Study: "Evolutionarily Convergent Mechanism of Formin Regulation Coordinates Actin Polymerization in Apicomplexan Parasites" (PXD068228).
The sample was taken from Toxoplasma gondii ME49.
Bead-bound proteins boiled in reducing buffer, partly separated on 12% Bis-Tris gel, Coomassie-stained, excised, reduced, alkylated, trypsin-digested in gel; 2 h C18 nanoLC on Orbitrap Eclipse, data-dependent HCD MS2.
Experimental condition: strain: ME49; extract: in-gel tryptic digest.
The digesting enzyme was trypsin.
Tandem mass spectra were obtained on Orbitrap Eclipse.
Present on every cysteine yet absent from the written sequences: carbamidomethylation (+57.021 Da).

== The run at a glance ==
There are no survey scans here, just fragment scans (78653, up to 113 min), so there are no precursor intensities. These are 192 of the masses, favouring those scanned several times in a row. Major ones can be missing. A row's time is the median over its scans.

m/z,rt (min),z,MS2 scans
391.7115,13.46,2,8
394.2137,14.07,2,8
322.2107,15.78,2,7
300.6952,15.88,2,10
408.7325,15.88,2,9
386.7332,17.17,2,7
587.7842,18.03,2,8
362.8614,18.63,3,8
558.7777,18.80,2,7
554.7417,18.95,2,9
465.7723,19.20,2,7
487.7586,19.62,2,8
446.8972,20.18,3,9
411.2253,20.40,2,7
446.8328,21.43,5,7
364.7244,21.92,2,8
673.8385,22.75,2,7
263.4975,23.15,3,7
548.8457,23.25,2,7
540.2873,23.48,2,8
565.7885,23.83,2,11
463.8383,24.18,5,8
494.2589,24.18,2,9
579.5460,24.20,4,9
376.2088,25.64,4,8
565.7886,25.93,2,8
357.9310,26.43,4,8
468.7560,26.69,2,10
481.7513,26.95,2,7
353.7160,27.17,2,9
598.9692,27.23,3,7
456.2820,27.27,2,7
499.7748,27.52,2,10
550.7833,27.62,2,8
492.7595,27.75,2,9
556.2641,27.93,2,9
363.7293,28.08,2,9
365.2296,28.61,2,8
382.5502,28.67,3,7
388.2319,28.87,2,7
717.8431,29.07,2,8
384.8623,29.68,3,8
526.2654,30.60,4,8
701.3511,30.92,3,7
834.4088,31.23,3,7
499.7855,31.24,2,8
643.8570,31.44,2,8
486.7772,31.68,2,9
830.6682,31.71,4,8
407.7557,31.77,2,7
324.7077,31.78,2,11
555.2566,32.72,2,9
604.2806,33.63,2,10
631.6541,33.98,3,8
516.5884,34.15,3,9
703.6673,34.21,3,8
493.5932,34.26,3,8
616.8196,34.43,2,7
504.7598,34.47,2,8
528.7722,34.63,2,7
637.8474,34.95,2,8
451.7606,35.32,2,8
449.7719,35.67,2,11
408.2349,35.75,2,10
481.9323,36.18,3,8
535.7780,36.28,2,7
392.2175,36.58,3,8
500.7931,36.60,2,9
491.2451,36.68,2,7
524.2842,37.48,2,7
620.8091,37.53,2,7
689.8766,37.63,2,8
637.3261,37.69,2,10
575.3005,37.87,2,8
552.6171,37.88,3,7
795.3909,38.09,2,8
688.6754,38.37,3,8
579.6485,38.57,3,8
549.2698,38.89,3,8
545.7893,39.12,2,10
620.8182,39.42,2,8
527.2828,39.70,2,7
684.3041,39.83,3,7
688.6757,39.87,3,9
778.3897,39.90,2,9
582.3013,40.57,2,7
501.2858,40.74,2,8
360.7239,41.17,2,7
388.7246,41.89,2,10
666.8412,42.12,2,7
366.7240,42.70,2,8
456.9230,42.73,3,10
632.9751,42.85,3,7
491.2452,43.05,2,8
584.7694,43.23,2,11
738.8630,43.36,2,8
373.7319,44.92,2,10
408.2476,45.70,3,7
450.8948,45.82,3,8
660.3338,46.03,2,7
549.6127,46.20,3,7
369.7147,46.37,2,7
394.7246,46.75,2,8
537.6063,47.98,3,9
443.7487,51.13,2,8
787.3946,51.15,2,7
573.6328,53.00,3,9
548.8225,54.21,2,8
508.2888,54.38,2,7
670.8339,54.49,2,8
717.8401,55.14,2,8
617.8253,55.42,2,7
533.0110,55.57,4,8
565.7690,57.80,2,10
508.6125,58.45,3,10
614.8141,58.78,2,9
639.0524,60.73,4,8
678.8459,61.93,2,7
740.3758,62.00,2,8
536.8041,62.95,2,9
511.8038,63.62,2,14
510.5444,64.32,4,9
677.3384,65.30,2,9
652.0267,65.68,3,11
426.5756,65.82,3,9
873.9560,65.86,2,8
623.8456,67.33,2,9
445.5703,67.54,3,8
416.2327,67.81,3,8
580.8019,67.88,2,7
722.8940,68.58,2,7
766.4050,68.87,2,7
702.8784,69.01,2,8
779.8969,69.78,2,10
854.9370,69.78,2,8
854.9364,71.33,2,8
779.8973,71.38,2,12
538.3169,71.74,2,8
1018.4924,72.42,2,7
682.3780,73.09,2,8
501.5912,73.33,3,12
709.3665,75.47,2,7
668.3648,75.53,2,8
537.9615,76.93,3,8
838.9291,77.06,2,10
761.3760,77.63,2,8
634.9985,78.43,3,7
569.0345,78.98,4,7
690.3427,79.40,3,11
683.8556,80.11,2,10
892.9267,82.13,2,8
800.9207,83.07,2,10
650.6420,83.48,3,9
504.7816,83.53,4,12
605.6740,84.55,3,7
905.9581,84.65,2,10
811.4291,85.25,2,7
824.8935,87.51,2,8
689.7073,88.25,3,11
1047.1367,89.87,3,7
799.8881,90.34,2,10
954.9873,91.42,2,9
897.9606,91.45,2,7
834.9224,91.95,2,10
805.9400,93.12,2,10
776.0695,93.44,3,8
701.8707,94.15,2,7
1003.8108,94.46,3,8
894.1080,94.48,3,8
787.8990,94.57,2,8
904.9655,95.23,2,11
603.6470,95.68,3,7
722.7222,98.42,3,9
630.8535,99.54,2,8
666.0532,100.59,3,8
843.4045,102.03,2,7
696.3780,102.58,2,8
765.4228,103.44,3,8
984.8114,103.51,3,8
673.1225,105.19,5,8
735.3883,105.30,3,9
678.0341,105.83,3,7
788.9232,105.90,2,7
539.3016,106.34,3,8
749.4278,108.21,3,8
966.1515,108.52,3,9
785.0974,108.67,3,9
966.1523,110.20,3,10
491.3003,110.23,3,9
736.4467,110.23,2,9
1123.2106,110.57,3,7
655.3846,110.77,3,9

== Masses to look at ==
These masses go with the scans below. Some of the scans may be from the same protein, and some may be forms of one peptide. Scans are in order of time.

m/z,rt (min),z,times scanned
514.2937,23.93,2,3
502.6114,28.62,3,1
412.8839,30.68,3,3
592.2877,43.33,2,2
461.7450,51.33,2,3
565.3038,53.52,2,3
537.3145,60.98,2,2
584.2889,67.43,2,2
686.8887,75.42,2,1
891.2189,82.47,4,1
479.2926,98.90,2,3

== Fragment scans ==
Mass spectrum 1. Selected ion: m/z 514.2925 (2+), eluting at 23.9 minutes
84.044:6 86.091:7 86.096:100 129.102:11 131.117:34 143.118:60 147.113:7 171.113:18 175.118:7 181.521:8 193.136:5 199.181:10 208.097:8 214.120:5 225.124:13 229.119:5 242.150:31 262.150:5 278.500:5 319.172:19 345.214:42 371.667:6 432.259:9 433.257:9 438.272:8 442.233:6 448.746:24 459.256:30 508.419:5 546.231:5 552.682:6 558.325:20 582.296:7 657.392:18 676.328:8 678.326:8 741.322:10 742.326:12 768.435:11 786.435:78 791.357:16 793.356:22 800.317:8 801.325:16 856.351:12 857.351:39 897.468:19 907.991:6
Matched peaks: 84.044 E-H2O immonium; 86.096 L/I immonium; 129.102 y1-H2O; 147.113 y1; 214.120 int. VN; 225.124 b2-NH3; 229.119 int. EV; 242.150 b2; 345.214 y3; 442.233 y4-NH3; 448.746 y8-H2O²⁺; 459.256 y4; 558.325 y5; 657.392 y6; 786.435 y7; 897.468 y8-NH3
Peptide: LQEVVNPTK (confidence 99%)

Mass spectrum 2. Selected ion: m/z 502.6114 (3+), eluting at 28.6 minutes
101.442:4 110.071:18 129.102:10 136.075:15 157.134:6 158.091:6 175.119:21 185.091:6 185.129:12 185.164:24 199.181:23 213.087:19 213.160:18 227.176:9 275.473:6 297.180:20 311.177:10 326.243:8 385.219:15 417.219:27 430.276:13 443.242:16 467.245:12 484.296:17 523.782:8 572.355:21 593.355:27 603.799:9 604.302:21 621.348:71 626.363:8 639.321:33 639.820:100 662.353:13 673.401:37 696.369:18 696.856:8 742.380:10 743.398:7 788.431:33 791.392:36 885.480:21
Matched peaks: 110.071 H immonium; 158.091 y1-NH3; 175.119 y1; 311.177 b5²⁺; 385.219 b3; 417.219 b7²⁺; 430.276 y4; 443.242 y9²⁺; 484.296 b4; 572.355 y6; 593.355 a5; 621.348 b5; 673.401 y7; 788.431 y8; 885.480 y9
Peptide: LRDVHPDTAAAALR (confidence 99%)

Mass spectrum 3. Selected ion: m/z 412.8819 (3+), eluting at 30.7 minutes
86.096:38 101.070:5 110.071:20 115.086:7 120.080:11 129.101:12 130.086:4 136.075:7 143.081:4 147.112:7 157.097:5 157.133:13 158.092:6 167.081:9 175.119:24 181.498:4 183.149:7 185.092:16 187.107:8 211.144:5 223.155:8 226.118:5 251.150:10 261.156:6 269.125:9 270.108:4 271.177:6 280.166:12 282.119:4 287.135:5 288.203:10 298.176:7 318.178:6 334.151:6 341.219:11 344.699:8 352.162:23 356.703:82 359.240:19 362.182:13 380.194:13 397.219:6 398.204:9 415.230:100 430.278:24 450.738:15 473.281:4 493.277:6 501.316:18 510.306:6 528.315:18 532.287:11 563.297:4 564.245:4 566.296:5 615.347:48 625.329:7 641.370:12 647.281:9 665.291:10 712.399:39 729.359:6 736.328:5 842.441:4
Against scan 2, this peptide measures about 269.19 Da lighter. Shared peaks include that scan's y1 and y4. Moved by the same mass: scan 2's b5 to 352.162 (b3 here).
Matched peaks: 86.096 L/I immonium; 110.071 H immonium; 158.092 y1-NH3; 175.119 y1; 187.107 a2; 271.177 y2-NH3; 288.203 y2; 334.151 b3-H2O; 352.162 b3; 359.240 y3; 430.278 y4; 501.316 y5; 564.245 b5; 647.281 b6-H2O; 665.291 b6; 736.328 b7
Peptide: DVHPDTAAAALR (confidence 99%)
Likely co-fragmented peptide: IPSLPGNK, charge 2, m/z 413.25; its peaks: 147.112 y1; 211.144 b2; 261.156 y2; 298.176 b3; 318.178 y3; 415.230 y4; 528.315 y5; 615.347 y6; 712.399 y7

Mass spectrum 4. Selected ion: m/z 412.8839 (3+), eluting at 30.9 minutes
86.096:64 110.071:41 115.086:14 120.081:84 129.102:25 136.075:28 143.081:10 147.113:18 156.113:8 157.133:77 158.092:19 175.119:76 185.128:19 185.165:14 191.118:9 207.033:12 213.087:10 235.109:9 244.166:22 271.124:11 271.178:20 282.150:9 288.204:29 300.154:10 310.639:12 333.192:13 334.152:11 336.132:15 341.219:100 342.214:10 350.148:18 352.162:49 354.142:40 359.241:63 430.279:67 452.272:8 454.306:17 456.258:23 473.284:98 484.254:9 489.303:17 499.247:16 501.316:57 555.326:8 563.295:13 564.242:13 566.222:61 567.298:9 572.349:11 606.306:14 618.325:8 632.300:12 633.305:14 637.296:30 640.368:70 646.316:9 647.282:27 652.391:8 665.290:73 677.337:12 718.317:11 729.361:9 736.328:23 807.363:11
The same precursor as scan 3 and at about the same time. The peaks in common include scan 3's b5, b6, b7, y1, y2, y3, y4 and y5.
Matched peaks: 86.096 L/I immonium; 110.071 H immonium; 158.092 y1-NH3; 175.119 y1; 271.178 y2-NH3; 288.204 y2; 334.152 b3-H2O; 342.214 y3-NH3; 350.148 int. HPD; 352.162 b3; 359.241 y3; 430.279 y4; 501.316 y5; 555.326 y6-NH3; 564.242 b5; 572.349 y6; 637.296 a6; 647.282 b6-H2O; 665.290 b6; 718.317 b7-H2O; 736.328 b7; 807.363 b8
Peptide: DVHPDTAAAALR (confidence 99%)

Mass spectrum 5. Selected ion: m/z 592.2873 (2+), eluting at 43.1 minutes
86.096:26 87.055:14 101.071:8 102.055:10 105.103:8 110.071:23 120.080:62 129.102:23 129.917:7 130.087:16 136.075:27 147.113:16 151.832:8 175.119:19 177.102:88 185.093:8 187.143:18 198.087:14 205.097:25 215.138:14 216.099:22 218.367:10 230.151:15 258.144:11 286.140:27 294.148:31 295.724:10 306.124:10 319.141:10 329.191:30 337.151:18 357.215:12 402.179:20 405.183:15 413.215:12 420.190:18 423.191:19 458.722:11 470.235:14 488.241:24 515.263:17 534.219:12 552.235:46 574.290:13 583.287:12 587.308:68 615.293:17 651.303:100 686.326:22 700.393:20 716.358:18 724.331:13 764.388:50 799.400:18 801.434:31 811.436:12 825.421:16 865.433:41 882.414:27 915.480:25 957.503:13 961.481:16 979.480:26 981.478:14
Matched peaks: 86.096 L/I immonium; 87.055 N immonium; 102.055 E immonium; 120.080 F immonium; 129.102 y1-H2O; 130.087 y1-NH3; 147.113 y1; 177.102 a2; 187.143 int. TL-CO; 198.087 int. NT-H2O; 205.097 b2; 215.138 int. TL; 216.099 int. NT; 230.151 y2-CH4SO; 294.148 y2; 319.141 b3; 402.179 b4-H2O; 405.183 y3-H2O; 420.190 b4; 423.191 y3; 515.263 b5-H2O; 534.219 y4-H2O; 552.235 y4; 583.287 precursor-H2O²⁺; 587.308 y5-CH4SO; 651.303 y5; 700.393 y6-CH4SO; 764.388 y6; 801.434 y7-CH4SO; 865.433 y7; 915.480 y8-CH4SO; 961.481 y8-H2O; 979.480 y8
Peptide: GFNTLVEEM(ox)K (confidence 99%)

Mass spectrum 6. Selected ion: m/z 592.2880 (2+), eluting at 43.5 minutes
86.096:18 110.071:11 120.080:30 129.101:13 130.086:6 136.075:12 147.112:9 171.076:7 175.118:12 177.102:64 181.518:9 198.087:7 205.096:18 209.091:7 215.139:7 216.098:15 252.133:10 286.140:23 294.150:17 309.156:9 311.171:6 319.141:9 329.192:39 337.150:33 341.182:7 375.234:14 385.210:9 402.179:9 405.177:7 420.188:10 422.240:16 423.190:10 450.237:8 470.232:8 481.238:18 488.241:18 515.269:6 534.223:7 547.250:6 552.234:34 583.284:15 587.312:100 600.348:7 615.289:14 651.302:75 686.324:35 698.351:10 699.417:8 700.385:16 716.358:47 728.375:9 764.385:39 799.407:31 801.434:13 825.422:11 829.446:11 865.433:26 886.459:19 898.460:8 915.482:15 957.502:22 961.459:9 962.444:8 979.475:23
Same precursor as scan 5 and at about the same time. Recurring here: that scan's y1, y2, y3, y4, y5, y6, y7 and y8.
Matched peaks: 86.096 L/I immonium; 120.080 F immonium; 129.101 y1-H2O; 130.086 y1-NH3; 147.112 y1; 177.102 a2; 198.087 int. NT-H2O; 205.096 b2; 215.139 int. TL; 216.098 int. NT; 294.150 y2; 319.141 b3; 402.179 b4-H2O; 405.177 y3-H2O; 420.188 b4; 423.190 y3; 481.238 y8-H2O²⁺; 534.223 y4-H2O; 552.234 y4; 583.284 precursor-H2O²⁺; 651.302 y5; 700.385 y6-CH4SO; 764.385 y6; 801.434 y7-CH4SO; 865.433 y7; 915.482 y8-CH4SO; 961.459 y8-H2O; 962.444 y8-NH3; 979.475 y8
Peptide: GFNTLVEEM(ox)K (confidence 99%)
Likely co-fragmented peptide: EPAGLEPDSLR, charge 2, m/z 592.30; its peaks: 175.118 y1; 375.234 y3; 587.312 y5; 716.358 y6; 829.446 y7; 886.459 y8; 957.502 y9

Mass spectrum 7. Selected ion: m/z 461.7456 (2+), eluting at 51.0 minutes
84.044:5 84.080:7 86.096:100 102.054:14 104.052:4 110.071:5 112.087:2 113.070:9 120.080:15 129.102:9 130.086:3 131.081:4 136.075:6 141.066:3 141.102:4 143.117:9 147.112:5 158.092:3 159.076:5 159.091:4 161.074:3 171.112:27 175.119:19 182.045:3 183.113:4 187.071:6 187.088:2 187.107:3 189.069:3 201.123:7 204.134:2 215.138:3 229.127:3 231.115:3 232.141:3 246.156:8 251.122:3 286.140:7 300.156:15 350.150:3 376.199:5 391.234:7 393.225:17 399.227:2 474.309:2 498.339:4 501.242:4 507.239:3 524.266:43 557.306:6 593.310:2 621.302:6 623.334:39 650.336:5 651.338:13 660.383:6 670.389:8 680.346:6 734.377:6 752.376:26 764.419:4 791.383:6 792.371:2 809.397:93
Matched peaks: 84.044 E-H2O immonium; 86.096 L/I immonium; 102.054 E immonium; 104.052 M immonium; 112.087 R-NH3 immonium; 120.080 F immonium; 143.117 a2; 158.092 y1-NH3; 159.076 int. GE-CO; 171.112 b2; 175.119 y1; 187.071 int. GE; 229.127 y2-NH3; 231.115 int. VM; 246.156 y2; 286.140 int. GEV; 300.156 b3; 376.199 y3-NH3; 393.225 y3; 399.227 b4; 507.239 y4-NH3; 524.266 y4; 623.334 y5; 752.376 y6; 791.383 y7-H2O; 792.371 y7-NH3; 809.397 y7
Peptide: LGEVMFAR (confidence 99%)

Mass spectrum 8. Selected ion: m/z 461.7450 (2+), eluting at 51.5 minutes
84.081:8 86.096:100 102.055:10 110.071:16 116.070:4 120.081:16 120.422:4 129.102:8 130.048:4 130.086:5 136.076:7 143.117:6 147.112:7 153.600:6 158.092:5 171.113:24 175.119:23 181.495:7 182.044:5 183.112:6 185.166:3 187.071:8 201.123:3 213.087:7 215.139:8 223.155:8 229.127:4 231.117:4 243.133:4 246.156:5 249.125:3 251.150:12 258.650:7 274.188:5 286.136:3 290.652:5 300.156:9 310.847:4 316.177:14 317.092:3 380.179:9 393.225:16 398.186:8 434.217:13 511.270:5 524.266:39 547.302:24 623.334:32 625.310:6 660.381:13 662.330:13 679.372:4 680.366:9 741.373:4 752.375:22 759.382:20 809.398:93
The same precursor as scan 7. The peaks in common include that scan's b3, y1, y2, y3, y4, y5, y6 and y7.
Matched peaks: 86.096 L/I immonium; 102.055 E immonium; 120.081 F immonium; 143.117 a2; 158.092 y1-NH3; 171.113 b2; 175.119 y1; 187.071 int. GE; 229.127 y2-NH3; 231.117 int. VM; 246.156 y2; 300.156 b3; 393.225 y3; 524.266 y4; 623.334 y5; 752.375 y6; 809.398 y7
Peptide: LGEVMFAR (confidence 99%)
Likely co-fragmented peptide: HLM(ox)LNPDICVR, charge 3, m/z 461.90; its peaks: 251.150 b2; 274.188 y2; 398.186 b3; 434.217 y3; 511.270 b4; 547.302 y4; 625.310 b5; 662.330 y5; 759.382 y6

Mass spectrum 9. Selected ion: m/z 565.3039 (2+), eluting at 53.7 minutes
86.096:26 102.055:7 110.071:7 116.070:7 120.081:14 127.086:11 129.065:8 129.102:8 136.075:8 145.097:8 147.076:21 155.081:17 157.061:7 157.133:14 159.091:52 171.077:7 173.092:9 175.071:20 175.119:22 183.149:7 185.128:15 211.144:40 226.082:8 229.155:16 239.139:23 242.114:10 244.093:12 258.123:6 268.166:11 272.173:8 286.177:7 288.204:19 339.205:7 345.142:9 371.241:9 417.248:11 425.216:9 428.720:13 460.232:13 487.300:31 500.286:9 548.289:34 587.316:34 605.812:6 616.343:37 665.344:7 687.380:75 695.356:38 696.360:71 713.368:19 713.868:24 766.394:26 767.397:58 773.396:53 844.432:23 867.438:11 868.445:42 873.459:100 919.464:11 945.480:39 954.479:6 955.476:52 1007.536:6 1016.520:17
Matched peaks: 86.096 L/I immonium; 102.055 E immonium; 157.133 a2; 159.091 W immonium; 175.119 y1; 185.128 b2; 268.166 b3-H2O; 272.173 y2; 286.177 b3; 339.205 b4-H2O; 371.241 y3; 500.286 y4; 587.316 y5; 773.396 y6; 844.432 y7; 945.480 y8; 1016.520 y9
Peptide: IATAWSEVPR (confidence 99%)

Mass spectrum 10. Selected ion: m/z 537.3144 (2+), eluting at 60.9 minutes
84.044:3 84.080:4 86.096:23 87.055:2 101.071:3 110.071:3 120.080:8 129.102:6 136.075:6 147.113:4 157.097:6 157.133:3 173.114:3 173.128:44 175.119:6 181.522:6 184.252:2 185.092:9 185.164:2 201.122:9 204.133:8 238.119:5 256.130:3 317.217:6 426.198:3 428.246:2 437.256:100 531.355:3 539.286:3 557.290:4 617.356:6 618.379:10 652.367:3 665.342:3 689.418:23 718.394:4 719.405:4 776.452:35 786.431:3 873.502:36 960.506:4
Matched peaks: 84.080 K-NH3 immonium; 86.096 L/I immonium; 129.102 y1-H2O; 147.113 y1; 157.097 int. PS-CO; 173.128 a2; 185.092 int. PS; 201.122 b2; 204.133 y2; 238.119 int. PSA-H2O; 256.130 int. PSA; 317.217 y3; 428.246 y9-H2O²⁺; 437.256 y9²⁺; 531.355 y5; 557.290 int. PSASTI; 618.379 y6; 689.418 y7; 776.452 y8; 873.502 y9
Peptide: SLPSASTILGK (confidence 99%)

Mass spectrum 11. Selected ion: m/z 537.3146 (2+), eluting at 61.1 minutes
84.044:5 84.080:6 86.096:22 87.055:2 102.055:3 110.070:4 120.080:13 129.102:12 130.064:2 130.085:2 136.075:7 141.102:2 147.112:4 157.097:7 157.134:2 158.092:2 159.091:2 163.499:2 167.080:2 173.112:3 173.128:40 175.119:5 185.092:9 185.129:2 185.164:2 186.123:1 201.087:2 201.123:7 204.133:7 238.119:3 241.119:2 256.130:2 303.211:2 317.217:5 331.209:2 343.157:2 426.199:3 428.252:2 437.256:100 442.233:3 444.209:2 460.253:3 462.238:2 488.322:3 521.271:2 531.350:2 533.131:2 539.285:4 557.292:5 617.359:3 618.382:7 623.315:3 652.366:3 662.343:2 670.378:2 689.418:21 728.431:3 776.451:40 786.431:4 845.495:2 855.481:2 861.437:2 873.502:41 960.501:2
The same precursor as scan 10 and at about the same time. Shared peaks include scan 10's y2, y3, y5, y6, y7, y8, y9 and y9²⁺.
Matched peaks: 84.080 K-NH3 immonium; 86.096 L/I immonium; 129.102 y1-H2O; 130.085 y1-NH3; 147.112 y1; 157.097 int. PS-CO; 167.080 int. PS-H2O; 173.128 a2; 185.092 int. PS; 186.123 y2-H2O; 201.123 b2; 204.133 y2; 238.119 int. PSA-H2O; 256.130 int. PSA; 317.217 y3; 428.252 y9-H2O²⁺; 437.256 y9²⁺; 444.209 int. PSAST; 531.350 y5; 557.292 int. PSASTI; 618.382 y6; 689.418 y7; 776.451 y8; 873.502 y9
Peptide: SLPSASTILGK (confidence 99%)

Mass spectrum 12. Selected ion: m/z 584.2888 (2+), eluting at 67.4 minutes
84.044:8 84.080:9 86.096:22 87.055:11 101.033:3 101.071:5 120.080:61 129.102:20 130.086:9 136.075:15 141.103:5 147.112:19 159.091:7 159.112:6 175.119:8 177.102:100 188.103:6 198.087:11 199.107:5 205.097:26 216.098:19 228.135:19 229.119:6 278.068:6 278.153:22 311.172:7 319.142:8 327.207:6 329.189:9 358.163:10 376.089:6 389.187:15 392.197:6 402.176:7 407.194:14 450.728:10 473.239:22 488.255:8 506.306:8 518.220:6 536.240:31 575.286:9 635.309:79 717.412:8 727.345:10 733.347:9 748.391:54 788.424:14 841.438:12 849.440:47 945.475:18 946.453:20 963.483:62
Against scan 5, the neutral mass is about 16.00 Da lighter. Recurring here: scan 5's b2, b3 and y1. Shifted by that mass: that scan's y2 to 278.153, y3 to 407.194, y4 to 536.240, y5 to 635.309, y6 to 748.391.
Matched peaks: 84.044 E-H2O immonium; 84.080 K-NH3 immonium; 86.096 L/I immonium; 87.055 N immonium; 120.080 F immonium; 129.102 y1-H2O; 130.086 y1-NH3; 147.112 y1; 177.102 a2; 188.103 int. NT-CO; 198.087 int. NT-H2O; 205.097 b2; 216.098 int. NT; 229.119 int. VE; 278.153 y2; 319.142 b3; 358.163 int. VEE; 389.187 y3-H2O; 402.176 b4-H2O; 407.194 y3; 473.239 y8-H2O²⁺; 536.240 y4; 575.286 precursor-H2O²⁺; 635.309 y5; 748.391 y6; 849.440 y7; 945.475 y8-H2O; 946.453 y8-NH3; 963.483 y8
Peptide: GFNTLVEEMK (confidence 99%)

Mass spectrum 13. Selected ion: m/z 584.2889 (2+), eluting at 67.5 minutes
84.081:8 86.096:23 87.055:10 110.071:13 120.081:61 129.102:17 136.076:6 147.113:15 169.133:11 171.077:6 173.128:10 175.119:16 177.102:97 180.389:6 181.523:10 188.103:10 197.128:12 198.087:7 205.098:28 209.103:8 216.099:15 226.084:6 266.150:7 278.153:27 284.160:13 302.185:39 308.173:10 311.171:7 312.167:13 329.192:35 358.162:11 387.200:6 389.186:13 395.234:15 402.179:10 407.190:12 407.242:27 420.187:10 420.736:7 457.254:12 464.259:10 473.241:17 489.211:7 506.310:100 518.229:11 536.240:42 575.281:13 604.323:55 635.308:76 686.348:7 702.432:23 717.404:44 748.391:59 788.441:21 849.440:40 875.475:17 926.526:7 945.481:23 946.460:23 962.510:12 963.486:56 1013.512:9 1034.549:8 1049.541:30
Same precursor as scan 12 and at about the same time. Recurring here: that scan's b2, y1, y2, y4, y5, y6, y7 and y8.
Matched peaks: 84.081 K-NH3 immonium; 86.096 L/I immonium; 87.055 N immonium; 120.081 F immonium; 129.102 y1-H2O; 147.113 y1; 177.102 a2; 188.103 int. NT-CO; 198.087 int. NT-H2O; 205.098 b2; 216.099 int. NT; 278.153 y2; 358.162 int. VEE; 389.186 y3-H2O; 402.179 b4-H2O; 420.187 b4; 473.241 y8-H2O²⁺; 518.229 y4-H2O; 536.240 y4; 575.281 precursor-H2O²⁺; 635.308 y5; 748.391 y6; 849.440 y7; 946.460 y8-NH3; 963.486 y8
Peptide: GFNTLVEEMK (confidence 99%)
Likely co-fragmented peptide: HAVVVPVSSSALFQPGR, charge 3, m/z 584.33; its peaks: 175.119 y1; 209.103 b2; 308.173 b3; 329.192 y3; 407.242 b4; 457.254 y4; 506.310 b5; 604.323 y5; 702.432 b7; 717.404 y6; 788.441 y7; 875.475 y8; 962.510 y9; 1049.541 y10

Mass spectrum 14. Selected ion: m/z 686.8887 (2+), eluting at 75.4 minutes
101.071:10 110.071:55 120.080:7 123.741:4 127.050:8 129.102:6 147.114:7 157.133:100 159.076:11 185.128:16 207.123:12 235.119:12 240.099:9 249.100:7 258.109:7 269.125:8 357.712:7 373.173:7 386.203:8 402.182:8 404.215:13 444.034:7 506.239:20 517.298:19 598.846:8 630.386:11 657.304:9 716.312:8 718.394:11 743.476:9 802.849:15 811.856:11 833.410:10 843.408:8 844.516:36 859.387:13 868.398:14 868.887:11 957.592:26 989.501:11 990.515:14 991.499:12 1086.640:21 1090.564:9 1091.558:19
Matched peaks: 101.071 Q immonium; 129.102 y1-H2O; 147.114 y1; 159.076 b2; 269.125 b3-H2O; 386.203 y3-H2O; 404.215 y3; 517.298 y4; 598.846 y10-H2O²⁺; 630.386 y5; 743.476 y6; 844.516 y7; 957.592 y8; 1086.640 y9
Peptide: GTQELTLILEQK (confidence 99%)

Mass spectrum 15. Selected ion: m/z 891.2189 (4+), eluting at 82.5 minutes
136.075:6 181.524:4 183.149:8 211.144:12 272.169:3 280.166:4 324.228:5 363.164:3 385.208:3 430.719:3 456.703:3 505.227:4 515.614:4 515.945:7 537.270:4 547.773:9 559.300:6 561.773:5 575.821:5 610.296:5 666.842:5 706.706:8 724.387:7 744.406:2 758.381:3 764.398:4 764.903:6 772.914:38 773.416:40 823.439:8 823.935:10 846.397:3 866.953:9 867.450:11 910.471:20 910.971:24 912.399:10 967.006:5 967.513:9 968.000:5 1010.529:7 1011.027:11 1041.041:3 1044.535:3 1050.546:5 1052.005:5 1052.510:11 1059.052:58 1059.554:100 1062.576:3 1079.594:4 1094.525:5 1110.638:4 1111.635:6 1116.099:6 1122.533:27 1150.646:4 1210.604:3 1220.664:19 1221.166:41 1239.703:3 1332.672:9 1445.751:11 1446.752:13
Matched peaks: 136.075 Y immonium; 183.149 int. PI-CO; 211.144 int. PI; 272.169 y2; 324.228 int. IPL; 363.164 b3; 385.208 int. PSLS; 456.703 b8²⁺; 505.227 b9²⁺; 515.614 y15³⁺; 515.945 y15³⁺ iso1; 559.300 int. PHNPI; 561.773 b10²⁺; 575.821 y11²⁺; 610.296 b11²⁺; 666.842 b12²⁺; 724.387 y14²⁺; 764.398 y15-NH3²⁺; 764.903 y15-NH3²⁺ iso1; 772.914 y15²⁺; 773.416 y15²⁺ iso1; 823.439 y16²⁺; 823.935 y16²⁺ iso1; 866.953 y17²⁺; 867.450 y17²⁺ iso1; 910.471 y18²⁺; 910.971 y18²⁺ iso1; 912.399 b8; 967.006 y19²⁺; 967.513 y19²⁺ iso1; 1010.529 y20²⁺; 1011.027 y20²⁺ iso1; 1050.546 y21-NH3²⁺; 1059.052 y21²⁺; 1059.554 y21²⁺ iso1; 1062.576 y10-NH3; 1079.594 y10; 1122.533 b10; 1150.646 y11; 1220.664 y24²⁺; 1221.166 y24²⁺ iso1; 1332.672 b12; 1445.751 b13; 1446.752 b13 iso1
Peptide: YAQSNPHNPIPLLPSLSSTPPAEAPSPELGARPR (confidence 99%)

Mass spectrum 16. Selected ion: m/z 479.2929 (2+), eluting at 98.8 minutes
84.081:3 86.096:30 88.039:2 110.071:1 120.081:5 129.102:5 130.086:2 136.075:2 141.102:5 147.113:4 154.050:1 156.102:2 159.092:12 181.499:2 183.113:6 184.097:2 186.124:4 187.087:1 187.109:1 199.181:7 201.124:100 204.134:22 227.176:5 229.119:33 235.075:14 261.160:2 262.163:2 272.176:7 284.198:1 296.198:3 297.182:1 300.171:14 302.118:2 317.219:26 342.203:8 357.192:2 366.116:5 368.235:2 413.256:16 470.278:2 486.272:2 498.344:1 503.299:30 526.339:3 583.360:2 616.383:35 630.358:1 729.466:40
Matched peaks: 84.081 K-NH3 immonium; 86.096 L/I immonium; 88.039 a1; 129.102 y1-H2O; 130.086 y1-NH3; 147.113 y1; 159.092 W immonium; 186.124 y2-H2O; 187.109 y2-NH3; 199.181 int. LL-CO; 201.124 a2; 204.134 y2; 227.176 int. LL; 229.119 b2; 272.176 int. LW-CO; 300.171 int. LW; 317.219 y3; 342.203 b3; 357.192 int. WLG; 413.256 int. LLW; 470.278 int. LWLG; 486.272 y4-NH3; 503.299 y4; 526.339 int. LLLW; 616.383 y5; 729.466 y6
Peptide: DLLLWLGK (confidence 99%)

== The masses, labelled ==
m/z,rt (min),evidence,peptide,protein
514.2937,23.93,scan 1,LQEVVNPTK,Transmembrane protein (S8EZT3)
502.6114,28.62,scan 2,LRDVHPDTAAAALR,Transmembrane protein (S8EZT3)
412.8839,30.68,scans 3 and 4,DVHPDTAAAALR,Transmembrane protein (S8EZT3)
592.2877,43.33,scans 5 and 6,GFNTLVEEM(ox)K,Transmembrane protein (S8EZT3)
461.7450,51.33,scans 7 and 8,LGEVMFAR,Transmembrane protein (S8EZT3)
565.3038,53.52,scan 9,IATAWSEVPR,Transmembrane protein (S8EZT3)
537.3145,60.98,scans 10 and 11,SLPSASTILGK,Transmembrane protein (S8EZT3)
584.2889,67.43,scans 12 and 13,GFNTLVEEMK,Transmembrane protein (S8EZT3)
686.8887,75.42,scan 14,GTQELTLILEQK,Transmembrane protein (S8EZT3)
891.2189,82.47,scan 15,YAQSNPHNPIPLLPSLSSTPPAEAPSPELGARPR,Transmembrane protein (S8EZT3)
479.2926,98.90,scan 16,DLLLWLGK,Transmembrane protein (S8EZT3)

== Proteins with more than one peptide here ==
- Scans 1, 2, 3, 4, 5, 6, 7, 8, 9, 10, 11, 12, 13, 14, 15 and 16: 10 peptides of Transmembrane protein (TGME49_288840, S8EZT3). These scans cover residues 32-41, 240-273, 298-308, 406-417, 455-462, 465-473, 567-576, 579-592 and 599-606 of its 648 residues.